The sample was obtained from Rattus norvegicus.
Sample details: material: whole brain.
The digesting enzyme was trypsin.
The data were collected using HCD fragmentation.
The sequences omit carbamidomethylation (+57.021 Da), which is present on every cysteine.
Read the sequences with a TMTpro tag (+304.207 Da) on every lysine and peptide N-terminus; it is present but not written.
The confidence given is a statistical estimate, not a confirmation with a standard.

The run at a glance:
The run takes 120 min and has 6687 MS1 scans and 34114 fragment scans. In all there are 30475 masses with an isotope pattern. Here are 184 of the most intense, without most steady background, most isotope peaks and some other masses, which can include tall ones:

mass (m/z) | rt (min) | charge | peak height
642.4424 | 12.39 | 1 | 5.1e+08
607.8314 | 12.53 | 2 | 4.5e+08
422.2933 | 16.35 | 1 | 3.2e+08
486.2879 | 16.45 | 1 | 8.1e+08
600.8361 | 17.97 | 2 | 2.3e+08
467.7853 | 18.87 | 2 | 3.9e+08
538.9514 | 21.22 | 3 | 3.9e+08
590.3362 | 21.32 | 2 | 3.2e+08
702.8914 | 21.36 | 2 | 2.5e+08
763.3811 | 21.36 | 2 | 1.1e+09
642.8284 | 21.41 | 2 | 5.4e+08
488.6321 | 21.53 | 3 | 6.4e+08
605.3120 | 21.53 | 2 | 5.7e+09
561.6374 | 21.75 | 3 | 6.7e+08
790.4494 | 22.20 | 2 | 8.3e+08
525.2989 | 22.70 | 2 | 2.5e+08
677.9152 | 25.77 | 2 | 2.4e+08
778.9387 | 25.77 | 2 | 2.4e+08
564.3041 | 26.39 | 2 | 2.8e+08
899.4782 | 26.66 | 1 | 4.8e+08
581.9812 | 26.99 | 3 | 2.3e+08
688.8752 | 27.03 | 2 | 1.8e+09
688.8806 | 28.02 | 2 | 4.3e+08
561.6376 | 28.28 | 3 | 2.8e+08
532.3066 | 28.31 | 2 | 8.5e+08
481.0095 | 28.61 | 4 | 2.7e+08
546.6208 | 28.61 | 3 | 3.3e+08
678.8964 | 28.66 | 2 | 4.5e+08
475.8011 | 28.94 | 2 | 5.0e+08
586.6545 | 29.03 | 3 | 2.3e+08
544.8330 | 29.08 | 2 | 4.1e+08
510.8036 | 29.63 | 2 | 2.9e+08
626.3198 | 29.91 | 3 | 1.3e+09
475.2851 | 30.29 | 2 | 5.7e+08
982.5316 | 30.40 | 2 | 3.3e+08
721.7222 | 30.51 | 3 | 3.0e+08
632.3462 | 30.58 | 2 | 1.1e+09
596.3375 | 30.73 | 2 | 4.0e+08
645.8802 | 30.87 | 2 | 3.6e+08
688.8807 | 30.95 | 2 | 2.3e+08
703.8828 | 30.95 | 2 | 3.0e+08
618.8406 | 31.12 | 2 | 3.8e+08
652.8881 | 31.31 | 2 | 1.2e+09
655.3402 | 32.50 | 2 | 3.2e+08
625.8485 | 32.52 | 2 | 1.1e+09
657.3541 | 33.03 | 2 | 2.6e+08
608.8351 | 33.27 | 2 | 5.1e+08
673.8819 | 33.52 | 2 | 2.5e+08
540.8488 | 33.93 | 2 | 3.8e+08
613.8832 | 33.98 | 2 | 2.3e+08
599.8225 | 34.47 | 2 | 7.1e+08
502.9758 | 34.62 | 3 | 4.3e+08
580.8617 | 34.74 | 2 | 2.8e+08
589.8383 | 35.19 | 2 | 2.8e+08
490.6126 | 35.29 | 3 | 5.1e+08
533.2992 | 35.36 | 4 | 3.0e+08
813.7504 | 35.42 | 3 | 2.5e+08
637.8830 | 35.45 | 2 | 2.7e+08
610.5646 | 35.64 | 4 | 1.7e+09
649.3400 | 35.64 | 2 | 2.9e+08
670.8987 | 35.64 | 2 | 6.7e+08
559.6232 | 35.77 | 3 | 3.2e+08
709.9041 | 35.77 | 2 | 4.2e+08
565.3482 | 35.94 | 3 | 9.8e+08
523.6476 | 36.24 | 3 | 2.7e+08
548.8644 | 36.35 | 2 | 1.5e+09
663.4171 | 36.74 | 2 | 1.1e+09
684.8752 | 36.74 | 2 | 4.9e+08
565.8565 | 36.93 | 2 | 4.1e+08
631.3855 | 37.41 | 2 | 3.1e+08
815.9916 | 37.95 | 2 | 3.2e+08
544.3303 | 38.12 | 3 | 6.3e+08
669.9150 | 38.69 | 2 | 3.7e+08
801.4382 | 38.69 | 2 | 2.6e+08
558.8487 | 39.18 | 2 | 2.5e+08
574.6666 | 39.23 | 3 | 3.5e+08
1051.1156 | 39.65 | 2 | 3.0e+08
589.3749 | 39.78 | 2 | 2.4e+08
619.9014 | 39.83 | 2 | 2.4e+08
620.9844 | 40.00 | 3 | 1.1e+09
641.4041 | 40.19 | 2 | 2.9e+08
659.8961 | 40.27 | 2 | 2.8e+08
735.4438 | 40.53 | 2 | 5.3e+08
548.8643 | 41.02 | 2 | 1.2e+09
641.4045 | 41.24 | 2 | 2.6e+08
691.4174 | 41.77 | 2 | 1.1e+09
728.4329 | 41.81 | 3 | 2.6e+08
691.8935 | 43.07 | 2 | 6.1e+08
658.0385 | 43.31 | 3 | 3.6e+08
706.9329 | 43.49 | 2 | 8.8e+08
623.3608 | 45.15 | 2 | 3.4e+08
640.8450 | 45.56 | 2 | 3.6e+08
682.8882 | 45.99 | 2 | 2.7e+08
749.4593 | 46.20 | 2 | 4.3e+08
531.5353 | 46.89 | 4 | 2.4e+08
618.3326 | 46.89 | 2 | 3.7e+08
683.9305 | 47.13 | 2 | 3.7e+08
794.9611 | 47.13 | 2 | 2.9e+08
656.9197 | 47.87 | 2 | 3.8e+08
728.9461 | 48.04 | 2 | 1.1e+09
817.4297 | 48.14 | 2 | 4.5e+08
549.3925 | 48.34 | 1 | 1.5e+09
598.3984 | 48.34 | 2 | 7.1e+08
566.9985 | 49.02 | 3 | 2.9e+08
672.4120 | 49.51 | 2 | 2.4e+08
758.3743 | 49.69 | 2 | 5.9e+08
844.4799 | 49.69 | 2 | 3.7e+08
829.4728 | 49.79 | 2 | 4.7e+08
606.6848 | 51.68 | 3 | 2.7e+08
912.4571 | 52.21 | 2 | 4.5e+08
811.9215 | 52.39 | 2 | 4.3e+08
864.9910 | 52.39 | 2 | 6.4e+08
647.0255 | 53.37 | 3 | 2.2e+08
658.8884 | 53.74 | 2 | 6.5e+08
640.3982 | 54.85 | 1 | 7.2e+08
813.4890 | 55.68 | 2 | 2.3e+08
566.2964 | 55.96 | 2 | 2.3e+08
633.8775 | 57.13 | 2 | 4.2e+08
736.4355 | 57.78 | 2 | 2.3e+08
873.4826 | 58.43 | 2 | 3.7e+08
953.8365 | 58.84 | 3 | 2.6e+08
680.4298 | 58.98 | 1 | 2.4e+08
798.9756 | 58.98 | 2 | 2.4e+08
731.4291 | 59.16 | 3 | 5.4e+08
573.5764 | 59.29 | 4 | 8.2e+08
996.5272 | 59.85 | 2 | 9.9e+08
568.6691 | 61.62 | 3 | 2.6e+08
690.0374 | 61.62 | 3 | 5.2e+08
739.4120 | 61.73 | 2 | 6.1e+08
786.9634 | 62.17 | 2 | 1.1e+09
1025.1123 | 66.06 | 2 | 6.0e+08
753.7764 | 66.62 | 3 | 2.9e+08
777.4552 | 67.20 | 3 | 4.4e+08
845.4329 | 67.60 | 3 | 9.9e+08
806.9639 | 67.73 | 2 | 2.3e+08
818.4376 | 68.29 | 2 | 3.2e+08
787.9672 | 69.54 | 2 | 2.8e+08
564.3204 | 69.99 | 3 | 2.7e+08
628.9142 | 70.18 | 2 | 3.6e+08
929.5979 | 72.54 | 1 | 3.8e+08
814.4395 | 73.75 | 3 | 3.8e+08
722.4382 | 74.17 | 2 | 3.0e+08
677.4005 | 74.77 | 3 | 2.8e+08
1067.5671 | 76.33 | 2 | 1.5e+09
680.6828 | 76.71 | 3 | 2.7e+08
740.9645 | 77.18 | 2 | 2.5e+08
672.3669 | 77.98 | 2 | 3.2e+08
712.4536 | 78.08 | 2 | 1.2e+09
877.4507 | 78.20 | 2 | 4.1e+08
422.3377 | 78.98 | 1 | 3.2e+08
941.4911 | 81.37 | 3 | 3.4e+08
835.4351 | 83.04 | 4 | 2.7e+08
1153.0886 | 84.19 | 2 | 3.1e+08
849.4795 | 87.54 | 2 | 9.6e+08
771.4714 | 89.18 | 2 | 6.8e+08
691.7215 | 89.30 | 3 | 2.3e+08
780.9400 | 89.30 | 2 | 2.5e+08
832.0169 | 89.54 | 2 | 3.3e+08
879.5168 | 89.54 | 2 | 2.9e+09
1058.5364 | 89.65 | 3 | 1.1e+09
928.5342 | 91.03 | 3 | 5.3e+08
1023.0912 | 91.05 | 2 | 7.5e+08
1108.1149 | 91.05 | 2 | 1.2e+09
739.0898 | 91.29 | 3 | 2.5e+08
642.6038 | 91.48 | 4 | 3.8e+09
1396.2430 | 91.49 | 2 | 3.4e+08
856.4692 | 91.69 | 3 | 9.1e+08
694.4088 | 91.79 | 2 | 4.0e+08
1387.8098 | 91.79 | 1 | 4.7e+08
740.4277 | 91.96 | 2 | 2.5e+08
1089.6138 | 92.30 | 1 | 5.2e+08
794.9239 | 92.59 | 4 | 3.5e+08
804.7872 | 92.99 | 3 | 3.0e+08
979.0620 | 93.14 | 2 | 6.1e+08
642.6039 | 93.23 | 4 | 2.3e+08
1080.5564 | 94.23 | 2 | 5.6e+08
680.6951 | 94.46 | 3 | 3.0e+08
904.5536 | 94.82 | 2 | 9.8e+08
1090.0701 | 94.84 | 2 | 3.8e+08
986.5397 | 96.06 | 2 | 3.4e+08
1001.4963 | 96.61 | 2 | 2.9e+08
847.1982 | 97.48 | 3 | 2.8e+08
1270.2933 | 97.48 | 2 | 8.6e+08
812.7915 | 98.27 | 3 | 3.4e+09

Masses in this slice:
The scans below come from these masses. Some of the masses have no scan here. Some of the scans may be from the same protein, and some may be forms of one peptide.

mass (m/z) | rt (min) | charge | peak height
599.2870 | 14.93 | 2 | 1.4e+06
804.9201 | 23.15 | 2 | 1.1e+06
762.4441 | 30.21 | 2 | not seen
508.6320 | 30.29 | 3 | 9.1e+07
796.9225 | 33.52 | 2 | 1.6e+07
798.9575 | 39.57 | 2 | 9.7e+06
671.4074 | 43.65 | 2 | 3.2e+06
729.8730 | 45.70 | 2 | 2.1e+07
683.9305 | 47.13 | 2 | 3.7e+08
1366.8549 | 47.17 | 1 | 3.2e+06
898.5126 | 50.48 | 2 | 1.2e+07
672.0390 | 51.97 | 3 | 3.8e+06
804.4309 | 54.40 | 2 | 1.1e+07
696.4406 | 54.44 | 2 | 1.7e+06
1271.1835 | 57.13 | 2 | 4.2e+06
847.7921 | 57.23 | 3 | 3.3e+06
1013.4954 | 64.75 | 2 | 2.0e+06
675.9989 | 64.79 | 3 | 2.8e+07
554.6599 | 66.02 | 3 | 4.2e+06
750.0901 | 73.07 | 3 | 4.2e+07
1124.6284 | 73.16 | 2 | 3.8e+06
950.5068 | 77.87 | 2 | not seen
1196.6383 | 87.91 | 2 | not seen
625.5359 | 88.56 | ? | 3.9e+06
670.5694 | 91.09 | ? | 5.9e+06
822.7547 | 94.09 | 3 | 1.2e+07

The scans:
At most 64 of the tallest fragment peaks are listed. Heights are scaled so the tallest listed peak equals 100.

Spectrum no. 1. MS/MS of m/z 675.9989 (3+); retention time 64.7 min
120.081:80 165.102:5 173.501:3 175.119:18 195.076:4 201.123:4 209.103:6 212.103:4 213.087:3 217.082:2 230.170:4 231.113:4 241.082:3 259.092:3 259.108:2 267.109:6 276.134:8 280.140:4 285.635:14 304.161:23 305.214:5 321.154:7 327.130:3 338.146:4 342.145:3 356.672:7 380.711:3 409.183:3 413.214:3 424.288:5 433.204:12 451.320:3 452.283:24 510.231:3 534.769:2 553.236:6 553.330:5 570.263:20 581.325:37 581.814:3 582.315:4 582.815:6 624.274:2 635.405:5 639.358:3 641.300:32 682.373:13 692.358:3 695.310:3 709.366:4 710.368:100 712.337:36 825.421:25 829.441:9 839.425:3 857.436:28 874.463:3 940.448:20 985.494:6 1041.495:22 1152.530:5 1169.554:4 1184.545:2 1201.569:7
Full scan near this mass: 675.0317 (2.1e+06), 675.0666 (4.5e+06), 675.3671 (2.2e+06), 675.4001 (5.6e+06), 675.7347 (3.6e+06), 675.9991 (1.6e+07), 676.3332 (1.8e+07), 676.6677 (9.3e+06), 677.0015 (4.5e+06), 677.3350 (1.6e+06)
Best candidate: FEEFQTDLAAHEER
Probability: 0.99
Source protein: Spectrin alpha chain, non-erythrocytic 1 (Sptan1, P16086)
Assigned peaks: immonium F (120.081), y(1) (175.119), int AH (209.103), int TD (217.082), int EE-H2O (241.082), int EE (259.092), int HE (267.109), int FQ (276.134), int AAH (280.140), y(4)++ (285.635), y(2) (304.161), intact tag (305.214), y(5)++ (321.154), int AHE (338.146), y(6)++ (356.672), int AAHE (409.183), y(7)++ (413.214), a(1) (424.288), y(3) (433.204), b(1) (452.283), y(4)-NH3 (553.236), a(2) (553.330), y(4) (570.263), b(2) (581.325), y(5)-NH3 (624.274), y(5) (641.300), a(3) (682.373), b(3)-H2O (692.358), y(6)-NH3 (695.310), b(3) (710.368), y(6) (712.337), y(7) (825.421), a(4) (829.441), b(4)-H2O (839.425), b(4) (857.436), y(8) (940.448), b(5) (985.494), y(9) (1041.495), y(10)-NH3 (1152.530), y(10) (1169.554), b(7)-NH3 (1184.545), b(7) (1201.569)

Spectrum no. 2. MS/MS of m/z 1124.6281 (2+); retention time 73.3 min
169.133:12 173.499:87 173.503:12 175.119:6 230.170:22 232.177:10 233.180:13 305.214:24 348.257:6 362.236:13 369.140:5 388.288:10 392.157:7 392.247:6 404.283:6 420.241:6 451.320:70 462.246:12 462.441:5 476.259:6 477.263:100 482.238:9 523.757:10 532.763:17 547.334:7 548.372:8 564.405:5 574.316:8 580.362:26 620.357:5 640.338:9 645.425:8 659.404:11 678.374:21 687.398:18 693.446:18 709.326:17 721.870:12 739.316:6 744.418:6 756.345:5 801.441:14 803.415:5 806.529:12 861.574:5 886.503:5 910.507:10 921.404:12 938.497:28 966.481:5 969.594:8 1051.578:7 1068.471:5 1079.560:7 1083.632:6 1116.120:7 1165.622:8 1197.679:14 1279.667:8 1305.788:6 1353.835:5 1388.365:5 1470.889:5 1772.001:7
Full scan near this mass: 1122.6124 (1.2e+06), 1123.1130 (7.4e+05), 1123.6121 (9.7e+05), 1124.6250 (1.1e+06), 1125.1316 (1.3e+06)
Best candidate: GDPIGGHINNYLLEK
Probability: 0.99
Source protein: Unconventional myosin-Id (Myo1d, Q63357)
Assigned peaks: intact tag (305.214), b(1) (362.236), int NNY (392.157), y(1) (451.320), int PIGGH (462.246), b(2) (477.263), b(3) (574.316), y(2) (580.362), b(10)++ (640.338), a(4) (659.404), b(4) (687.398), y(3) (693.446), b(11)++ (721.870), b(5) (744.418), b(6) (801.441), y(4) (806.529), y(13)++ (886.503), a(7) (910.507), b(7) (938.497), y(5) (969.594), b(8) (1051.578), y(6) (1083.632), p-NH3++ (1116.120), b(9) (1165.622), y(7) (1197.679), b(10) (1279.667), y(13) (1772.001)

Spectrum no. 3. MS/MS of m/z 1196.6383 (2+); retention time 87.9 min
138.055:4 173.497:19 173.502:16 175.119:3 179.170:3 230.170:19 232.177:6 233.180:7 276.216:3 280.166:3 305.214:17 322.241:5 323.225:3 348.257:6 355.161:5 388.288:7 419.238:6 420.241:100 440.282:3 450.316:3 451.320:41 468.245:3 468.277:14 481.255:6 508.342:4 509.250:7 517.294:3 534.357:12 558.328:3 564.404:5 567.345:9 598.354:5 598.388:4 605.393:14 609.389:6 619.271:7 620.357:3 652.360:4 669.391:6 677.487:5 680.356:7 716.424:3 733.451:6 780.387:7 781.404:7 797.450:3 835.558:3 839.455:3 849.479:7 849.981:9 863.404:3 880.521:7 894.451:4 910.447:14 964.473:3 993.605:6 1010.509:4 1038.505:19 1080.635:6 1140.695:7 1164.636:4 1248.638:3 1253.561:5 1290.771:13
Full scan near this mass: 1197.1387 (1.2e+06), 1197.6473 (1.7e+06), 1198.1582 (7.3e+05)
Best candidate: DPYTEQPISLFQAM[Oxidation]K
Probability: 0.99
Source protein: Plectin (Plec, P30427)
Assigned peaks: intact tag (305.214), int EQP (355.161), b(1) (420.241), y(1) (451.320), int EQPI (468.245), b(2) (517.294), y(2)-CH4SO (534.357), int PISLF (558.328), y(2) (598.354), y(3)-CH4SO (605.393), int PYTEQ (619.271), y(8)-H2O++ (620.357), a(3) (652.360), y(3) (669.391), b(3) (680.356), y(4)-CH4SO (733.451), b(4) (781.404), y(4) (797.450), y(5)-CH4SO (880.521), b(5) (910.447), y(6)-CH4SO (993.605), a(6) (1010.509), b(6) (1038.505), y(7)-CH4SO (1080.635), p-CH4SO++ (1164.636), b(8) (1248.638), y(9)-CH4SO (1290.771)

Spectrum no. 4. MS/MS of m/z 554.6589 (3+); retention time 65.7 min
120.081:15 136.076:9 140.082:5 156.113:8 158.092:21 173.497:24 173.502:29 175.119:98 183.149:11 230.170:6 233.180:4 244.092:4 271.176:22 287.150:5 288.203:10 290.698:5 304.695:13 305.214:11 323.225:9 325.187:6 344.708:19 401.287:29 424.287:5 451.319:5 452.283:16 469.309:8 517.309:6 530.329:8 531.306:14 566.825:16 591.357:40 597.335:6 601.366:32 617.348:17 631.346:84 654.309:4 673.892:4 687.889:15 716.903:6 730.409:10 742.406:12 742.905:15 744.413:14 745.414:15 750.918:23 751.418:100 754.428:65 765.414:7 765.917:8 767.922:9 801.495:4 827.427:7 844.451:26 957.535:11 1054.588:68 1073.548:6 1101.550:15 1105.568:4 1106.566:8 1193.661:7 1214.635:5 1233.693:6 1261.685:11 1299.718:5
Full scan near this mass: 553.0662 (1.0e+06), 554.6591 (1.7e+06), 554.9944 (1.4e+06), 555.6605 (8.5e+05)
Best candidate: FRPLNEAEILR
Probability: 0.99
Source protein: Kinesin heavy chain isoform 5C (Kif5c, P56536)
Assigned peaks: immonium F (120.081), y(1)-NH3 (158.092), y(1) (175.119), int NE (244.092), y(2)-NH3 (271.176), y(2) (288.203), b(2)++ (304.695), intact tag (305.214), int PLN (325.187), b(3)-NH3++ (344.708), y(3) (401.287), a(1) (424.287), b(1) (452.283), y(4) (530.329), b(6)++ (531.306), b(7)++ (566.825), b(2)-NH3 (591.357), y(10)-NH3++ (597.335), y(5) (601.366), b(8)++ (631.346), int PLNEAE (654.309), b(9)++ (687.889), y(6) (730.409), b(4)-NH3 (801.495), y(7)-NH3 (827.427), y(7) (844.451), y(8) (957.535), y(9) (1054.588), y(10)-NH3 (1193.661), a(8) (1233.693), b(8) (1261.685)

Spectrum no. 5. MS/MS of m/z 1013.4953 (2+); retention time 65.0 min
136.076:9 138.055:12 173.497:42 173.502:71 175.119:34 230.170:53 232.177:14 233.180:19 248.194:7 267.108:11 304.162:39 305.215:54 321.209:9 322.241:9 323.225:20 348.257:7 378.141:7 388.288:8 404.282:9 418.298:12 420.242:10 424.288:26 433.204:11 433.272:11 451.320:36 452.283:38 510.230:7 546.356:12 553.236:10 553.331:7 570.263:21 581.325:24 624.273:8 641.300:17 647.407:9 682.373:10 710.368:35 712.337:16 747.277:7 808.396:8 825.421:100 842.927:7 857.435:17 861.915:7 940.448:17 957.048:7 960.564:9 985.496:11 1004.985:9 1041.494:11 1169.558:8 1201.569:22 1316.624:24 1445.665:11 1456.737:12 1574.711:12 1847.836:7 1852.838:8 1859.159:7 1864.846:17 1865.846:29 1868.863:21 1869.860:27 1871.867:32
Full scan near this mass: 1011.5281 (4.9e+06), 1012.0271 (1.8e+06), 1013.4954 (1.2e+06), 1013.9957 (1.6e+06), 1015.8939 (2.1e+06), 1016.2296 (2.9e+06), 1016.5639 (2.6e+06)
Same neutral mass as scan 1, in a different charge state and at about the same time. The peaks in common include that scan's y(3), y(4), y(5), y(6), y(7), y(8), y(9) and y(10).
Best candidate: FEEFQTDLAAHEER
Probability: 0.99
Source protein: Spectrin alpha chain, non-erythrocytic 1 (Sptan1, P16086)
Assigned peaks: y(1) (175.119), int HE (267.108), y(2) (304.162), intact tag (305.215), a(1) (424.288), y(3) (433.204), b(1) (452.283), y(4)-NH3 (553.236), a(2) (553.331), y(4) (570.263), b(2) (581.325), y(5)-NH3 (624.273), y(5) (641.300), a(3) (682.373), b(3) (710.368), y(6) (712.337), y(7)-NH3 (808.396), y(7) (825.421), b(4) (857.435), b(12)++ (861.915), y(8) (940.448), b(5) (985.496), p-NH3++ (1004.985), y(9) (1041.494), y(10) (1169.558), b(7) (1201.569), y(11) (1316.624), y(12) (1445.665), b(10) (1456.737), y(13) (1574.711)

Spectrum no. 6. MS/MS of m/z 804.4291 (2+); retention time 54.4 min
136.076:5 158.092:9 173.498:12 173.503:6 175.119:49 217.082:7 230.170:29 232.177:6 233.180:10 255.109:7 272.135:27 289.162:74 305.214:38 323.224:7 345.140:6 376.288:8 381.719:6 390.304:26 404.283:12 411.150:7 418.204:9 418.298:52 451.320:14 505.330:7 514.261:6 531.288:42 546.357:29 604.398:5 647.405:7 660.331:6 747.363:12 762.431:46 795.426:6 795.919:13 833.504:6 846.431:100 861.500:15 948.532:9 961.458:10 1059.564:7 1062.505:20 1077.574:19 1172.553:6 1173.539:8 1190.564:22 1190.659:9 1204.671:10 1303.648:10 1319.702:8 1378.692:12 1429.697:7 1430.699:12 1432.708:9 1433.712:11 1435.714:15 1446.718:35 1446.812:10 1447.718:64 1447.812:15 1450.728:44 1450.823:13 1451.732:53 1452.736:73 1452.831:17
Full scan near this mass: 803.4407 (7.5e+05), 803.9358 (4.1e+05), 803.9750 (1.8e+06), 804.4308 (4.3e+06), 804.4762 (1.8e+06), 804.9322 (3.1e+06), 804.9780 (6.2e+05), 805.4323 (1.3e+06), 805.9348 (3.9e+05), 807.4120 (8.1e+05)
Best candidate: LQTDVSELENR
Probability: 0.99
Source protein: Leucine zipper transcription factor-like protein 1 (Lztfl1, Q562C6)
Assigned peaks: y(1)-NH3 (158.092), y(1) (175.119), int TD (217.082), y(2)-NH3 (272.135), y(2) (289.162), intact tag (305.214), int QTD (345.140), a(1) (390.304), y(3) (418.204), b(1) (418.298), y(4)-NH3 (514.261), y(4) (531.288), b(2) (546.357), b(3) (647.405), y(5) (660.331), y(6) (747.363), b(4) (762.431), p-H2O++ (795.426), p-NH3++ (795.919), a(5) (833.504), y(7) (846.431), b(5) (861.500), b(6) (948.532), y(8) (961.458), b(7)-H2O (1059.564), y(9) (1062.505), b(7) (1077.574), y(10)-H2O (1172.553), y(10)-NH3 (1173.539), y(10) (1190.564), b(8) (1190.659), b(9) (1319.702)

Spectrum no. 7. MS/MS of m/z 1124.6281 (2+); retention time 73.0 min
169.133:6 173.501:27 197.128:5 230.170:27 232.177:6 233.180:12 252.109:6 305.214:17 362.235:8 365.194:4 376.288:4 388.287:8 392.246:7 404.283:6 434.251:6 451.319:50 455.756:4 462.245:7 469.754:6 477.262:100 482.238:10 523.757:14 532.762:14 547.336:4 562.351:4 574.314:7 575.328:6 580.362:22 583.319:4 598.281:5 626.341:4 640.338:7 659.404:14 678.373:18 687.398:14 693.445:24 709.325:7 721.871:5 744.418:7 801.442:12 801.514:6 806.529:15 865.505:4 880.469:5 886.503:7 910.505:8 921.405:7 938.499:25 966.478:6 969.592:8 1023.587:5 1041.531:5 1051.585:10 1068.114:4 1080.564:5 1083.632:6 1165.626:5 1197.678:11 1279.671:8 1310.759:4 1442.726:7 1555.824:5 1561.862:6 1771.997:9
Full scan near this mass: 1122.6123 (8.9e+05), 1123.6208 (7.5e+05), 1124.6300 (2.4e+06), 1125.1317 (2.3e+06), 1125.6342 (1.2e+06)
The same precursor as scan 2 and at about the same time. Recurring here: scan 2's y(2), y(3), y(4), y(5), y(6), y(7), y(13) and y(13)++.
Best candidate: GDPIGGHINNYLLEK
Probability: 0.99
Source protein: Unconventional myosin-Id (Myo1d, Q63357)
Assigned peaks: int GGH (252.109), intact tag (305.214), b(1) (362.235), int HIN (365.194), y(1) (451.319), int PIGGH (462.245), b(7)++ (469.754), b(2) (477.262), y(2)-H2O (562.351), b(3) (574.314), int PIGGHI (575.328), y(2) (580.362), b(9)++ (583.319), b(10)++ (640.338), a(4) (659.404), b(4) (687.398), y(3) (693.445), b(11)++ (721.871), b(5) (744.418), b(6) (801.442), y(4) (806.529), y(13)++ (886.503), a(7) (910.505), b(7) (938.499), y(5) (969.592), a(8) (1023.587), b(8) (1051.585), y(6) (1083.632), b(9) (1165.626), y(7) (1197.678), b(10) (1279.671), y(8) (1310.759), b(11) (1442.726), b(12) (1555.824), y(11) (1561.862), y(13) (1771.997)

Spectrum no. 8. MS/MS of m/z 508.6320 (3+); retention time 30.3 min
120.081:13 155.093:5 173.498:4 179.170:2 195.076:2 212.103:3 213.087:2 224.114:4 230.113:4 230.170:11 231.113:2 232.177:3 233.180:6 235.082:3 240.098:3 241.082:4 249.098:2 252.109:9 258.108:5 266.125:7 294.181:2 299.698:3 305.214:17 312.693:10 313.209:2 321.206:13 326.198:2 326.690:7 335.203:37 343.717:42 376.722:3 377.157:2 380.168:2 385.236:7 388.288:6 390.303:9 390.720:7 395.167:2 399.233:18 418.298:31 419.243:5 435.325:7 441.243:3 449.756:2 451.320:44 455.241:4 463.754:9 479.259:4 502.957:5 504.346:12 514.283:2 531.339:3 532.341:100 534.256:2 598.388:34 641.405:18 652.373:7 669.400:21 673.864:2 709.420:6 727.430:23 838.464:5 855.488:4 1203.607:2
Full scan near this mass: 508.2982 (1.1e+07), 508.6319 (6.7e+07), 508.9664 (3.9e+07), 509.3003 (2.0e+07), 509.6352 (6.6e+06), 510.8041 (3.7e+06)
Best candidate: LNHQEFK
Probability: 0.99
Source protein: Spectrin alpha chain, non-erythrocytic 1 (Sptan1, P16086)
Assigned peaks: immonium F (120.081), int NH-CO (224.114), int QE-CO (230.113), int QE-H2O (240.098), int NH (252.109), int QE (258.108), int HQ (266.125), y(2)++ (299.698), intact tag (305.214), b(3)-H2O++ (326.198), b(3)-NH3++ (326.690), b(3)++ (335.203), int HQE-H2O (377.157), int NHQ (380.168), a(1) (390.303), b(4)-NH3++ (390.720), int HQE (395.167), b(4)++ (399.233), b(1) (418.298), y(4)-H2O++ (419.243), y(1) (451.320), b(5)-NH3++ (455.241), b(5)++ (463.754), p-NH3+++ (502.957), a(2) (504.346), b(2) (532.341), y(2) (598.388), a(3) (641.405), b(3)-NH3 (652.373), b(3) (669.400), y(3)-H2O (709.420), y(3) (727.430), y(4)-NH3 (838.464), y(4) (855.488)

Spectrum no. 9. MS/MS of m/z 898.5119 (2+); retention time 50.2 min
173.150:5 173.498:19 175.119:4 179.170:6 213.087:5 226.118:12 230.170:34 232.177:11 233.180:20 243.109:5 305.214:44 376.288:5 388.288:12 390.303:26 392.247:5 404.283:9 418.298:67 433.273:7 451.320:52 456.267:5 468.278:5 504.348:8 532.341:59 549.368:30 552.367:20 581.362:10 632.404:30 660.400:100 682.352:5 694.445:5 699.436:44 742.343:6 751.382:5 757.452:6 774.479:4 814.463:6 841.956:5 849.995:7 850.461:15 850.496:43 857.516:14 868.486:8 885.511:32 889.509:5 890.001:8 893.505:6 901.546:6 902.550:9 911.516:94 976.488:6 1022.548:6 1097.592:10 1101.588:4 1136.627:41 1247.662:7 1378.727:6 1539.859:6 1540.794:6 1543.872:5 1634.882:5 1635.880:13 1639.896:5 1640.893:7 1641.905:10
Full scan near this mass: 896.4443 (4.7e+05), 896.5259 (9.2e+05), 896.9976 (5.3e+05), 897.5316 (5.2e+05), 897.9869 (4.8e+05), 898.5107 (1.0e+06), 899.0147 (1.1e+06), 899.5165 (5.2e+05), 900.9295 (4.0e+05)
Best candidate: LNQPQPDFTK
Probability: 0.99
Source protein: Unconventional myosin-Id (Myo1d, Q63357)
Assigned peaks: int PD (213.087), int QP (226.118), int NQ (243.109), intact tag (305.214), a(1) (390.303), b(1) (418.298), y(1) (451.320), a(2) (504.348), b(2) (532.341), y(2) (552.367), a(3) (632.404), b(3) (660.400), y(3) (699.436), b(4) (757.452), y(4) (814.463), a(5) (857.516), b(5)-NH3 (868.486), b(5) (885.511), p-H2O++ (889.509), p-NH3++ (890.001), y(5)-H2O (893.505), y(5) (911.516), y(6)-NH3 (1022.548), b(7) (1097.592), y(7) (1136.627), y(8)-NH3 (1247.662), y(9) (1378.727)

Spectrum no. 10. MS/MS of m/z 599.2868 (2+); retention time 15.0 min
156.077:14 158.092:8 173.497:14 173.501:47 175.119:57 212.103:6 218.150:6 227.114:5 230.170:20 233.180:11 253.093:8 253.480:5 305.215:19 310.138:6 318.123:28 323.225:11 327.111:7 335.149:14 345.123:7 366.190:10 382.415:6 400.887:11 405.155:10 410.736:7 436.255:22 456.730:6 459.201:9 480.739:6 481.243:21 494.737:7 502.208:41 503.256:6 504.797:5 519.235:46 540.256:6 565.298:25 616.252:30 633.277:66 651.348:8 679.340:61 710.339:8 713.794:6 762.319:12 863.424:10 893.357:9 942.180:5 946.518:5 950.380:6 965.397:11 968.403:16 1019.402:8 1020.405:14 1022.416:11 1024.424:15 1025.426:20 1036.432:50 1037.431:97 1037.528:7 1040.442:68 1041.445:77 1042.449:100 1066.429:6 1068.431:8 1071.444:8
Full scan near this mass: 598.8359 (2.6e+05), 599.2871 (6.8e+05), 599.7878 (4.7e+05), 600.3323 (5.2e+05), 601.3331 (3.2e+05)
Best candidate: MENPSCR
Probability: 0.98
Source protein: AT-rich interactive domain-containing protein 2 (Arid2, D3ZJU0)
Assigned peaks: y(1)-NH3 (158.092), y(1) (175.119), intact tag (305.215), y(2)-NH3 (318.123), int PSC-H2O (327.111), y(2) (335.149), int PSC (345.123), y(3)-NH3 (405.155), b(1) (436.255), y(4)-NH3 (502.208), y(4) (519.235), b(2) (565.298), y(5)-NH3 (616.252), y(5) (633.277), a(3) (651.348), b(3) (679.340), y(6) (762.319), b(5) (863.424)

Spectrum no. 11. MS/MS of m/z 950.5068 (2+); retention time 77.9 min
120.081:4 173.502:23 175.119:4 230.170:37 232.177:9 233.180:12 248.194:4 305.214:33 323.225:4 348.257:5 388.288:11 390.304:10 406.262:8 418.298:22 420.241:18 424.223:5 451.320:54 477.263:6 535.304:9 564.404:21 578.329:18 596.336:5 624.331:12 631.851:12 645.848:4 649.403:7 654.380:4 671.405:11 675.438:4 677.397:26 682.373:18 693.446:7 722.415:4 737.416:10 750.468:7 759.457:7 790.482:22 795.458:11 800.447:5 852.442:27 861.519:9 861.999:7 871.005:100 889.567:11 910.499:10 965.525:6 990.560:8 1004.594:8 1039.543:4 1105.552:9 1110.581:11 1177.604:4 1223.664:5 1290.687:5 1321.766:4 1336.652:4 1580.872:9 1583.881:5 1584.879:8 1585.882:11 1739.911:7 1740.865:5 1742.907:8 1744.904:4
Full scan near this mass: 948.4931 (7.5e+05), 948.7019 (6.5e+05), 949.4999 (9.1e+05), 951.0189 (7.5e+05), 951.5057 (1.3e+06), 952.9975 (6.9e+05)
Best candidate: TEFISSMEGYK
Probability: 0.99
Source protein: Gamma-glutamyl hydrolase (Ggh, Q62867)
Assigned peaks: immonium F (120.081), intact tag (305.214), b(1) (406.262), y(1) (451.320), b(2) (535.304), a(3) (654.380), y(3) (671.405), b(3) (682.373), b(4) (795.458), y(4) (800.447), y(7) (1105.552)

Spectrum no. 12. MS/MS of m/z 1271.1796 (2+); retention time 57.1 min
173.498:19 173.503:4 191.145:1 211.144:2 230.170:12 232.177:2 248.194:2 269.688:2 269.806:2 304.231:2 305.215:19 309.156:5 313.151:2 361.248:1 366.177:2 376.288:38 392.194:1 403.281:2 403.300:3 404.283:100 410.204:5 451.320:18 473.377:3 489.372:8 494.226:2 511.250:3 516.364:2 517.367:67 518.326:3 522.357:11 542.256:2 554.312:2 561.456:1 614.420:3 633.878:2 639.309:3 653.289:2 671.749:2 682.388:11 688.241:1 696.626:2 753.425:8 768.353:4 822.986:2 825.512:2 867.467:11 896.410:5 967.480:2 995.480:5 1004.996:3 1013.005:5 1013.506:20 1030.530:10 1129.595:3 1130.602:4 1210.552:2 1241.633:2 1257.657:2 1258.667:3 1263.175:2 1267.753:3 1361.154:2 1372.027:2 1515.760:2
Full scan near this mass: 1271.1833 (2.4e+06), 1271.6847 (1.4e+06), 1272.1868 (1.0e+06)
Best candidate: VLPPNTTQEQVYNACAK
Probability: 0.99
Source protein: Kinesin heavy chain isoform 5C (Kif5c, P56536)
Assigned peaks: int LP (211.144), intact tag (305.215), int PPN (309.156), int PNT (313.151), a(1) (376.288), b(1) (404.283), int PPNT (410.204), y(1) (451.320), a(2) (489.372), int PPNTT (511.250), b(2) (517.367), y(2) (522.357), int PNTTQ (542.256), b(3) (614.420), int PPNTTQ (639.309), y(3) (682.388), y(4) (753.425), b(5) (825.512), y(5) (867.467), y(15)++ (1013.005), y(6)-NH3 (1013.506), y(6) (1030.530), y(7) (1129.595), y(7) M+1 (1130.602), y(8) (1257.657), y(8) M+1 (1258.667)

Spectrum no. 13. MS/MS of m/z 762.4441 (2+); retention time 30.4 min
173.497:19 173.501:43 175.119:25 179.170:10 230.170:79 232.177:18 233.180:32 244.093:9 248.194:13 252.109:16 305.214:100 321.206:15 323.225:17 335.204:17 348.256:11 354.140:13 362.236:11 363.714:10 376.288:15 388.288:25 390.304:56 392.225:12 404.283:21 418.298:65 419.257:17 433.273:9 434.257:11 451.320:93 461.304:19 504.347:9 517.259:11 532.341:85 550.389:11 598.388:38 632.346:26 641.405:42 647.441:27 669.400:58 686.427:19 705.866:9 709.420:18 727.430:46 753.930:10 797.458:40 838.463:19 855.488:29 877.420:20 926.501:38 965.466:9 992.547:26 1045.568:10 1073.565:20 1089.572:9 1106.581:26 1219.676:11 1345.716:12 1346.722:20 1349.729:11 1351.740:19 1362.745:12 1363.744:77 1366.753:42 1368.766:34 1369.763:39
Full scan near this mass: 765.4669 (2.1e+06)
Same neutral mass as scan 8, in a different charge state and at about the same time. Recurring here: scan 8's b(1), b(2), b(3), y(1), y(2), y(3) and y(4).
Best candidate: LNHQEFK
Probability: 0.99
Source protein: Spectrin alpha chain, non-erythrocytic 1 (Sptan1, P16086)
Assigned peaks: int NH (252.109), intact tag (305.214), a(1) (390.304), b(1) (418.298), y(1) (451.320), a(2) (504.347), b(2) (532.341), y(2) (598.388), a(3) (641.405), b(3) (669.400), y(3)-H2O (709.420), y(3) (727.430), p-NH3++ (753.930), b(4) (797.458), y(4)-NH3 (838.463), y(4) (855.488), b(5) (926.501), y(5) (992.547), a(6) (1045.568), b(6) (1073.565), y(6)-NH3 (1089.572), y(6) (1106.581)

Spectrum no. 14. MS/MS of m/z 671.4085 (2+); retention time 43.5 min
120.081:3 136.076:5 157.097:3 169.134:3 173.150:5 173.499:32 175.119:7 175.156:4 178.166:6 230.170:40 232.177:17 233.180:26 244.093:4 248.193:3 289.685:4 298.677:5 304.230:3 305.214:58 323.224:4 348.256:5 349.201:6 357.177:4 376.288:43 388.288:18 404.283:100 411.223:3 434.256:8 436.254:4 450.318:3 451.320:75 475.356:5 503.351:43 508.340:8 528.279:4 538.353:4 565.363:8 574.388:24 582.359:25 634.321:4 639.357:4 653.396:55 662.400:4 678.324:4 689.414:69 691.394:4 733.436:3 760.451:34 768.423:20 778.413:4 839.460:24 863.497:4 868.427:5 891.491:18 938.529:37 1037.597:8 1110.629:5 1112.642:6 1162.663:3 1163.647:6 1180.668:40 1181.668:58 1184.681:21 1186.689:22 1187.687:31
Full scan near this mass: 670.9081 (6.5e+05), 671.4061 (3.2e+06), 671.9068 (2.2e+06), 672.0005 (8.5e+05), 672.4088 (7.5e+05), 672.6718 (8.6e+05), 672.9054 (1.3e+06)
Best candidate: VVADAMK
Probability: 0.99
Source protein: Unconventional myosin-Id (Myo1d, Q63357)
Assigned peaks: intact tag (305.214), int VADA (357.177), a(1) (376.288), b(1) (404.283), y(1) (451.320), a(2) (475.356), b(2) (503.351), b(3) (574.388), y(2) (582.359), y(3) (653.396), p-H2O++ (662.400), b(4) (689.414), b(5) (760.451), y(4) (768.423), y(5) (839.460), a(6) (863.497), b(6) (891.491), y(6) (938.529)

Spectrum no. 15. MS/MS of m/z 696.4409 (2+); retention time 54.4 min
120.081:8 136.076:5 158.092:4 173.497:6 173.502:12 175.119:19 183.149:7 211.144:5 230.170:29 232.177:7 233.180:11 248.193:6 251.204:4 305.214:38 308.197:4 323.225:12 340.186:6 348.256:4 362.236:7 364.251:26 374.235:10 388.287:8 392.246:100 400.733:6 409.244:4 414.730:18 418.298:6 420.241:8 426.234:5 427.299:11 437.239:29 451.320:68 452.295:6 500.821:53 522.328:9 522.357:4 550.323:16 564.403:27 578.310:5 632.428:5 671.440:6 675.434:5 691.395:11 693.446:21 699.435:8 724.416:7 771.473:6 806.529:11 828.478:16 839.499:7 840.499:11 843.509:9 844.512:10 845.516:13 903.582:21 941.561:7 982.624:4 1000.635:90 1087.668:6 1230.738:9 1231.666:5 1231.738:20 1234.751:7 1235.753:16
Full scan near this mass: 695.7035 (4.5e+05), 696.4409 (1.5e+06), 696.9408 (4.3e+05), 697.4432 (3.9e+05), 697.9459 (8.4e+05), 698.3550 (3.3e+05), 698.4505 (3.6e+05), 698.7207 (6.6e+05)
Best candidate: SPPLEIK
Probability: 0.99
Source protein: Sphingomyelin synthase-related protein 1 (Samd8, Q641X0)
Assigned peaks: int PL-CO (183.149), int PL (211.144), intact tag (305.214), int PPL (308.197), int PLE (340.186), a(1) (364.251), b(1) (392.246), int PPLE (437.239), y(1) (451.320), y(5)++ (452.295), y(6)++ (500.821), int PPLEI (550.323), y(2) (564.403), a(4) (671.440), y(3)-H2O (675.434), y(3) (693.446), b(4) (699.435), y(4) (806.529), b(5) (828.478), y(5) (903.582), b(6) (941.561), y(6)-H2O (982.624), y(6) (1000.635)

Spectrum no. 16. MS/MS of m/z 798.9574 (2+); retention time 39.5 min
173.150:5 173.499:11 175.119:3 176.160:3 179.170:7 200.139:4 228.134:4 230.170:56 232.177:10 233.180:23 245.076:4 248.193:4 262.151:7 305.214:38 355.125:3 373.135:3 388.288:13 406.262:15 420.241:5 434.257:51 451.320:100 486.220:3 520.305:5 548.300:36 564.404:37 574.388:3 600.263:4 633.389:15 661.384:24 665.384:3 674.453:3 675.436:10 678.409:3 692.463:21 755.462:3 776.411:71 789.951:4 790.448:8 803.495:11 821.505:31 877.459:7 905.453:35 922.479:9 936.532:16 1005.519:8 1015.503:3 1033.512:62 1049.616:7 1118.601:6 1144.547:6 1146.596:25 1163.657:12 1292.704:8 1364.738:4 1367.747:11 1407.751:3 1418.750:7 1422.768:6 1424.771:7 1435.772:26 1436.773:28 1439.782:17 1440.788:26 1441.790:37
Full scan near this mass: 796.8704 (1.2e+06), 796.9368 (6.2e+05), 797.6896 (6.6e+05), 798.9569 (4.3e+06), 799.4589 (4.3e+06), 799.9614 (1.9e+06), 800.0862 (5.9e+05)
Best candidate: DQLDEQLK
Probability: 0.99
Source protein: Cilia- and flagella-associated protein 157 (Cfap157, Q4V7B0)
Assigned peaks: int DE (245.076), intact tag (305.214), int DEQ-H2O (355.125), int DEQ (373.135), b(1) (420.241), y(1) (451.320), int QLDE (486.220), a(2) (520.305), b(2) (548.300), y(2) (564.404), a(3) (633.389), b(3) (661.384), y(3)-H2O (674.453), y(3)-NH3 (675.436), y(3) (692.463), b(4) (776.411), p-H2O++ (789.951), p-NH3++ (790.448), y(4)-H2O (803.495), y(4) (821.505), a(5) (877.459), b(5) (905.453), y(5) (936.532), a(6) (1005.519), b(6)-H2O (1015.503), b(6) (1033.512), y(6) (1049.616), a(7) (1118.601), b(7) (1146.596)

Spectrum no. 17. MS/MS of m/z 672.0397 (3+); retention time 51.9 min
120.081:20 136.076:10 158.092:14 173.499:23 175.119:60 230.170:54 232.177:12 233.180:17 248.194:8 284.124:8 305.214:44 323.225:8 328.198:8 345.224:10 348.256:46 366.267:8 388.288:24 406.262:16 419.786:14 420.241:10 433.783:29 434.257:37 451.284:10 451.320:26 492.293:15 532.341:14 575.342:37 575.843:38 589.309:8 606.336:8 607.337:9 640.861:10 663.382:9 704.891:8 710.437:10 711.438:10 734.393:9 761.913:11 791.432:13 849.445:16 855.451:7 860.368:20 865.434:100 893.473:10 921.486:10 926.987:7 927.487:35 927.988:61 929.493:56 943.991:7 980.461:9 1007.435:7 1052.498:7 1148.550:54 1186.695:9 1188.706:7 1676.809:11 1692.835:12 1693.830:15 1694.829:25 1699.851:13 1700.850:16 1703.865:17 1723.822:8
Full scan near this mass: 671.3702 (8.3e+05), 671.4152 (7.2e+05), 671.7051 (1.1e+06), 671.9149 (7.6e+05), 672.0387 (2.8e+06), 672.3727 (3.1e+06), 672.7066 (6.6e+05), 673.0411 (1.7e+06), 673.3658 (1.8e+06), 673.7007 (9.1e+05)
Best candidate: EKPADMQNFGLR
Probability: 0.99
Source protein: SWI/SNF related, matrix associated, actin dependent regulator of chromatin, subfamily c, member 2 (Smarcc2, D4A510)
Assigned peaks: immonium F (120.081), y(1)-NH3 (158.092), y(1) (175.119), int PAD (284.124), intact tag (305.214), y(3)-NH3 (328.198), y(3) (345.224), a(1) (406.262), b(2)++ (433.783), b(1) (434.257), y(4) (492.293), b(5)++ (575.342), b(5)++ M+1 (575.843), y(5)-NH3 (589.309), y(5) (606.336), b(6)++ (640.861), b(7)++ (704.891), y(6) (734.393), b(8)++ (761.913), b(10)-NH3++ (855.451), y(7) (865.434), y(8) (980.461), y(10) (1148.550)

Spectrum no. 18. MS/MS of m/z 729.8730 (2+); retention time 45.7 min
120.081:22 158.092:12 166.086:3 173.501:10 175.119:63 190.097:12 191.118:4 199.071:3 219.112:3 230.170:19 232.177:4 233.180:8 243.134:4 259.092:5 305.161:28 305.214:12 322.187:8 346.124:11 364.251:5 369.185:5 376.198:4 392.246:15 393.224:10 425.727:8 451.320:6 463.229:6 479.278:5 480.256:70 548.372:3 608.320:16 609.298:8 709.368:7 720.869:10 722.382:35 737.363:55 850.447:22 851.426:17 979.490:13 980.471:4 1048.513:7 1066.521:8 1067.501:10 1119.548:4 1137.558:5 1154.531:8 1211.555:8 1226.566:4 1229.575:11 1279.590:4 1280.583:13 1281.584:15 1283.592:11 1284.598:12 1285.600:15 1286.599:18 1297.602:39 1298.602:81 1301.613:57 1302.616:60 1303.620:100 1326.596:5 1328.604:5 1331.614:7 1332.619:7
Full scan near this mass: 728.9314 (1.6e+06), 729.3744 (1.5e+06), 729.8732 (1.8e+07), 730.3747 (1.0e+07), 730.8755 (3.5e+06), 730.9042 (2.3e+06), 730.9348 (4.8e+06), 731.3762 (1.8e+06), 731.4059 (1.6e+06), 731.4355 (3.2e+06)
Best candidate: SSEEIESAFR
Probability: 0.99
Source protein: Spectrin alpha chain, non-erythrocytic 1 (Sptan1, P16086)
Assigned peaks: immonium F (120.081), y(1)-NH3 (158.092), y(1) (175.119), int AF-CO (191.118), int AF (219.112), int EI (243.134), int EE (259.092), y(2)-NH3 (305.161), intact tag (305.214), y(2) (322.187), int SEE (346.124), a(1) (364.251), y(3)-NH3 (376.198), b(1) (392.246), y(3) (393.224), y(4)-NH3 (463.229), b(2) (479.278), y(4) (480.256), b(3) (608.320), y(5) (609.298), a(4) (709.368), p-H2O++ (720.869), y(6) (722.382), b(4) (737.363), b(5) (850.447), y(7) (851.426), b(6) (979.490), y(8) (980.471), b(7)-H2O (1048.513), b(7) (1066.521), y(9) (1067.501), b(8)-H2O (1119.548), b(8) (1137.558)

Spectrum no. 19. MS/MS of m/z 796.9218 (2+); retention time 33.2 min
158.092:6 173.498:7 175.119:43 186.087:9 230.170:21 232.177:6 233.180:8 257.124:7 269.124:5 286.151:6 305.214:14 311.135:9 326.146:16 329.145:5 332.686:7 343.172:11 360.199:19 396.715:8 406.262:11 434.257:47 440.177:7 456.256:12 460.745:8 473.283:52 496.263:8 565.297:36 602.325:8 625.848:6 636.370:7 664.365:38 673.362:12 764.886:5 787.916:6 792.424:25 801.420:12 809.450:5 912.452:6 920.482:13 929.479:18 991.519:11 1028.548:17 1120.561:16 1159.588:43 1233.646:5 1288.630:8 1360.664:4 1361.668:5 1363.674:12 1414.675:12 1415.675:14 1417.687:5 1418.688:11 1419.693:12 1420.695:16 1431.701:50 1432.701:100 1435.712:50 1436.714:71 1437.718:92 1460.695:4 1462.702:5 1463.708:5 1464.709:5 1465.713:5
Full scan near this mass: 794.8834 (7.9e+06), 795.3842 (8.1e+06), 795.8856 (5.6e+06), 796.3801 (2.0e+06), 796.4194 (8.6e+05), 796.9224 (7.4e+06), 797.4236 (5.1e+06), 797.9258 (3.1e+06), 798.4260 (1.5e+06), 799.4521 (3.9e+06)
Best candidate: EMVQQAELGQR
Probability: 0.99
Source protein: Potassium/sodium hyperpolarization-activated cyclic nucleotide-gated channel 2 (Hcn2, Q9JKA9)
Assigned peaks: y(1)-NH3 (158.092), y(1) (175.119), int GQ (186.087), int QQ (257.124), y(2)-NH3 (286.151), intact tag (305.214), int QAE-H2O (311.135), int QAE (329.145), y(3)-NH3 (343.172), y(3) (360.199), a(1) (406.262), b(1) (434.257), y(4)-NH3 (456.256), y(4) (473.283), b(2) (565.297), y(5) (602.325), a(3) (636.370), b(3) (664.365), y(6) (673.362), p-H2O++ (787.916), b(4) (792.424), y(7) (801.420), y(8)-NH3 (912.452), b(5) (920.482), y(8) (929.479), b(6) (991.519), y(9) (1028.548), b(7) (1120.561), y(10) (1159.588), b(8) (1233.646)

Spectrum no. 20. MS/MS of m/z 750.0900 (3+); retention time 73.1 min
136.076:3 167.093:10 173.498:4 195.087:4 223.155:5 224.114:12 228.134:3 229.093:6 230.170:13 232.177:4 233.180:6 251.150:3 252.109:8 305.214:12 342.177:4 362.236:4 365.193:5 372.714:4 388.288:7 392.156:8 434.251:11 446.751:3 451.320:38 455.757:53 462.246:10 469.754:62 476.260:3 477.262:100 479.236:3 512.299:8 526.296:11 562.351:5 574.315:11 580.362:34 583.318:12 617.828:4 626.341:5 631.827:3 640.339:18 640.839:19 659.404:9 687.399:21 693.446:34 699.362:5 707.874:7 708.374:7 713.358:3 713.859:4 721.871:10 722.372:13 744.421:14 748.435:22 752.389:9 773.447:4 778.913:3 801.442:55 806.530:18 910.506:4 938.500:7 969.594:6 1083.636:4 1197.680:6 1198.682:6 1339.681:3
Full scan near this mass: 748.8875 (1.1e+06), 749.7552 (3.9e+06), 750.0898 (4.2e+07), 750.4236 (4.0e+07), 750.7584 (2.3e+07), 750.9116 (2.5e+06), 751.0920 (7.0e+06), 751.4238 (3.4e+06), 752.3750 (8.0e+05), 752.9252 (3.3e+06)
The same neutral mass as scan 2, at another charge and at about the same time. Recurring here: scan 2's b(11)++, y(1), y(2), y(3), y(4), y(5), y(6) and y(7).
Best candidate: GDPIGGHINNYLLEK
Probability: 0.99
Source protein: Unconventional myosin-Id (Myo1d, Q63357)
Assigned peaks: immonium Y (136.076), int GH-CO (167.093), int GH (195.087), int HI-CO (223.155), int IN (228.134), int NN (229.093), int HI (251.150), int GGH (252.109), intact tag (305.214), int INN (342.177), b(1) (362.236), int HIN (365.193), int NNY (392.156), y(1) (451.320), int PIGGH (462.246), b(7)++ (469.754), b(2) (477.262), int HINN (479.236), b(8)++ (526.296), y(2)-H2O (562.351), b(3) (574.315), y(2) (580.362), b(9)++ (583.318), b(10)-NH3++ (631.827), b(10)++ (640.339), b(10)++ M+1 (640.839), a(4) (659.404), b(4) (687.399), y(3) (693.446), b(11)-NH3++ (713.358), b(11)-NH3++ M+1 (713.859), b(11)++ (721.871), b(11)++ M+1 (722.372), b(5) (744.421), a(6) (773.447), b(6) (801.442), y(4) (806.530), a(7) (910.506), b(7) (938.500), y(5) (969.594), y(6) (1083.636), y(7) (1197.680), y(7) M+1 (1198.682)

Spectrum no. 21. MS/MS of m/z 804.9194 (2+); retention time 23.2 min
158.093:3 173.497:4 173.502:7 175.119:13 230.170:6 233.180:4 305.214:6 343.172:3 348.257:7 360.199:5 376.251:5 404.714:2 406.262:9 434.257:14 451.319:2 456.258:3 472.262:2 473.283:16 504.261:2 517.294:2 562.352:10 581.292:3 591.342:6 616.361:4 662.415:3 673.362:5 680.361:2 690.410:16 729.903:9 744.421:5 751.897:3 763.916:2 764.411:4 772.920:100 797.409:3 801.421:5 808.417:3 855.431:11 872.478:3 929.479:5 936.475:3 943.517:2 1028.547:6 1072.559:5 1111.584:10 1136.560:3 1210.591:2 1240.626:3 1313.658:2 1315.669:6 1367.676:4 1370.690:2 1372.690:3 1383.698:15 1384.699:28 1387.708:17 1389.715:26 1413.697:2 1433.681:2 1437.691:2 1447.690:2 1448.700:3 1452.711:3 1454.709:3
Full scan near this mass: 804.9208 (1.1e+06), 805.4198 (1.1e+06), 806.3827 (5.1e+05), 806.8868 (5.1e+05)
Against scan 19, this peptide measures about 16.00 Da heavier. Shared peaks include scan 19's b(1), y(1), y(3), y(4), y(6), y(7), y(8) and y(9). Moved by the same mass: that scan's b(2) to 581.292, b(3) to 680.361, b(4) to 808.417, b(5) to 936.475, b(7) to 1136.560.
Best candidate: EM[Oxidation]VQQAELGQR
Probability: 0.99
Source protein: Potassium/sodium hyperpolarization-activated cyclic nucleotide-gated channel 2 (Hcn2, Q9JKA9)
Assigned peaks: y(1)-NH3 (158.093), y(1) (175.119), intact tag (305.214), y(3)-NH3 (343.172), y(3) (360.199), a(1) (406.262), b(1) (434.257), y(4)-NH3 (456.258), y(4) (473.283), b(2)-CH4SO (517.294), b(2) (581.292), b(3)-CH4SO (616.361), y(6) (673.362), b(3) (680.361), b(4)-CH4SO (744.421), p-CH4SO++ (772.920), y(7) (801.421), b(4) (808.417), b(5)-CH4SO (872.478), y(8) (929.479), b(5) (936.475), b(6)-CH4SO (943.517), y(9) (1028.547), b(7)-CH4SO (1072.559), y(10)-CH4SO (1111.584), b(7) (1136.560)

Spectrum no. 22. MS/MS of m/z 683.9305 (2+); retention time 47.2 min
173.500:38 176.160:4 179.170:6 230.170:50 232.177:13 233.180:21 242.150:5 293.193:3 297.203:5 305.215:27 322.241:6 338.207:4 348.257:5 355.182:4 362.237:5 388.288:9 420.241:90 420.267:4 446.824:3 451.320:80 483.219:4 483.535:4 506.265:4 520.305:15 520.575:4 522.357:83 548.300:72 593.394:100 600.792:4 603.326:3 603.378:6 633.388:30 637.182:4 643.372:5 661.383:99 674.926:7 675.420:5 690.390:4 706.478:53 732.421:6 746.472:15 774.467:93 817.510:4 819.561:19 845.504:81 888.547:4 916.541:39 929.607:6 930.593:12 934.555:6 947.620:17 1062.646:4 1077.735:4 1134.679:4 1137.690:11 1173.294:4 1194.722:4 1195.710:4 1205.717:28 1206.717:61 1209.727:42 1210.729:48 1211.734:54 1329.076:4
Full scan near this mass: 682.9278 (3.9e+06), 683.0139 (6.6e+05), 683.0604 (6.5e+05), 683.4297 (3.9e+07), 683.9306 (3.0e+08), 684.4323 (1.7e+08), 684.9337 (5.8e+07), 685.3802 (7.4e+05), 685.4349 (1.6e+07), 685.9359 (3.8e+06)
Best candidate: DQLLAAK
Probability: 0.99
Source protein: Spectrin alpha chain, non-erythrocytic 1 (Sptan1, P16086)
Assigned peaks: int QL (242.150), intact tag (305.215), b(1) (420.241), y(1) (451.320), a(2) (520.305), y(2) (522.357), b(2) (548.300), y(3) (593.394), a(3) (633.388), b(3)-H2O (643.372), b(3) (661.383), p-H2O++ (674.926), p-NH3++ (675.420), y(4) (706.478), a(4) (746.472), b(4) (774.467), a(5) (817.510), y(5) (819.561), b(5) (845.504), a(6) (888.547), b(6) (916.541), y(6)-NH3 (930.593), y(6) (947.620)

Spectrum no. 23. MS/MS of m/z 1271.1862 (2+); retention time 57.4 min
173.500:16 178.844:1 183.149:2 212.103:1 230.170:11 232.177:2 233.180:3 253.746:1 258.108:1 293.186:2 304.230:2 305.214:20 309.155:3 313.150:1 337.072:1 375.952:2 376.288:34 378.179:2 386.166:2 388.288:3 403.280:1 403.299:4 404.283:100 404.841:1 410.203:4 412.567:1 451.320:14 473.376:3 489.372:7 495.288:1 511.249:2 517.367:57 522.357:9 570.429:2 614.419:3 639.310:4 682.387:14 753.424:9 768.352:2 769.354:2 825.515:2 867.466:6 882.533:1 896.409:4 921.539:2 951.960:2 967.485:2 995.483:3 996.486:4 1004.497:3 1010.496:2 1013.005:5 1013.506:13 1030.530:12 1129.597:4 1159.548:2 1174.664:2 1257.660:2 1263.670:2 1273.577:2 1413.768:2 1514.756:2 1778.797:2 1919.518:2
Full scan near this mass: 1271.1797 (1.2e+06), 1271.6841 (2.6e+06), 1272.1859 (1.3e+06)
The same precursor as scan 12 and at about the same time. Shared peaks include scan 12's y(2), y(3), y(4), y(5), y(6), y(7), y(8) and y(15)++.
Best candidate: VLPPNTTQEQVYNACAK
Probability: 0.99
Source protein: Kinesin heavy chain isoform 5C (Kif5c, P56536)
Assigned peaks: int PN (212.103), int QE (258.108), intact tag (305.214), int PPN (309.155), int PNT (313.150), a(1) (376.288), int QEQ (386.166), b(1) (404.283), int PPNT (410.203), y(1) (451.320), a(2) (489.372), int PPNTT (511.249), b(2) (517.367), y(2) (522.357), b(3) (614.419), int PPNTTQ (639.310), y(3) (682.387), y(4) (753.424), b(5) (825.515), y(5) (867.466), y(15)-NH3++ (1004.497), y(15)++ (1013.005), y(6)-NH3 (1013.506), y(6) (1030.530), y(7) (1129.597), y(8) (1257.660), y(10) (1514.756)

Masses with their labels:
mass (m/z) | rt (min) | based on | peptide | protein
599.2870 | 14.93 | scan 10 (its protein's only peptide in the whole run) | MENPSCR | Arid2 (rests on one peptide)
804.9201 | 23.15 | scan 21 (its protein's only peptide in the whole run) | EM[Oxidation]VQQAELGQR | Hcn2 (rests on one peptide)
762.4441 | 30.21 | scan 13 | LNHQEFK | Sptan1
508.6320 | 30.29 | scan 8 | LNHQEFK | Sptan1
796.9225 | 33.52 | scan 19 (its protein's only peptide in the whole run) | EMVQQAELGQR | Hcn2 (rests on one peptide)
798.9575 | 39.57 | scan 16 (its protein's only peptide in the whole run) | DQLDEQLK | Cfap157 (rests on one peptide)
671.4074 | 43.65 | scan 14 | VVADAMK | Myo1d
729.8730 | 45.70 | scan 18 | SSEEIESAFR | Sptan1
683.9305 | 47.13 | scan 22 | DQLLAAK | Sptan1
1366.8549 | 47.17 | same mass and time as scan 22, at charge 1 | DQLLAAK | Sptan1
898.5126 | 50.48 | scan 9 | LNQPQPDFTK | Myo1d
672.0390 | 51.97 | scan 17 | EKPADMQNFGLR | Smarcc2
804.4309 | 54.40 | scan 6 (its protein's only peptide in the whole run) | LQTDVSELENR | Lztfl1 (rests on one peptide)
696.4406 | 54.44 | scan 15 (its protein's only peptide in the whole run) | SPPLEIK | Samd8 (rests on one peptide)
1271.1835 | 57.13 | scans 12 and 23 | VLPPNTTQEQVYNACAK | Kif5c
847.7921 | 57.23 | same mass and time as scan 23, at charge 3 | VLPPNTTQEQVYNACAK | Kif5c
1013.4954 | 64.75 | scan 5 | FEEFQTDLAAHEER | Sptan1
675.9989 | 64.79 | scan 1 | FEEFQTDLAAHEER | Sptan1
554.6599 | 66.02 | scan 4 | FRPLNEAEILR | Kif5c
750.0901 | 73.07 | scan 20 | GDPIGGHINNYLLEK | Myo1d
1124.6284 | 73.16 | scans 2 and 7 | GDPIGGHINNYLLEK | Myo1d
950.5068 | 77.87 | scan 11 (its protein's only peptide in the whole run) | TEFISSMEGYK | Ggh (rests on one peptide)
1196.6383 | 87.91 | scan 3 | DPYTEQPISLFQAM[Oxidation]K | Plec
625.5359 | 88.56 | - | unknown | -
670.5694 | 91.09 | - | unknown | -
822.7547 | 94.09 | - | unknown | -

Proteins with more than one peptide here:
- Scans 1, 5, 8, 13, 18 and 22: 4 peptides of Spectrin alpha chain, non-erythrocytic 1 (Sptan1, P16086). These scans cover residues 191-204, 2041-2047, 2343-2349 and 2405-2414 of its 2472 residues.
- Scans 2, 7, 9, 14 and 20: 3 peptides of Unconventional myosin-Id (Myo1d, Q63357). These scans cover residues 174-188, 249-255 and 985-994 of its 1006 residues.
- Scans 4, 12 and 23: 2 peptides of Kinesin heavy chain isoform 5C (Kif5c, P56536). These scans cover residues 15-25 and 52-68 of its 955 residues.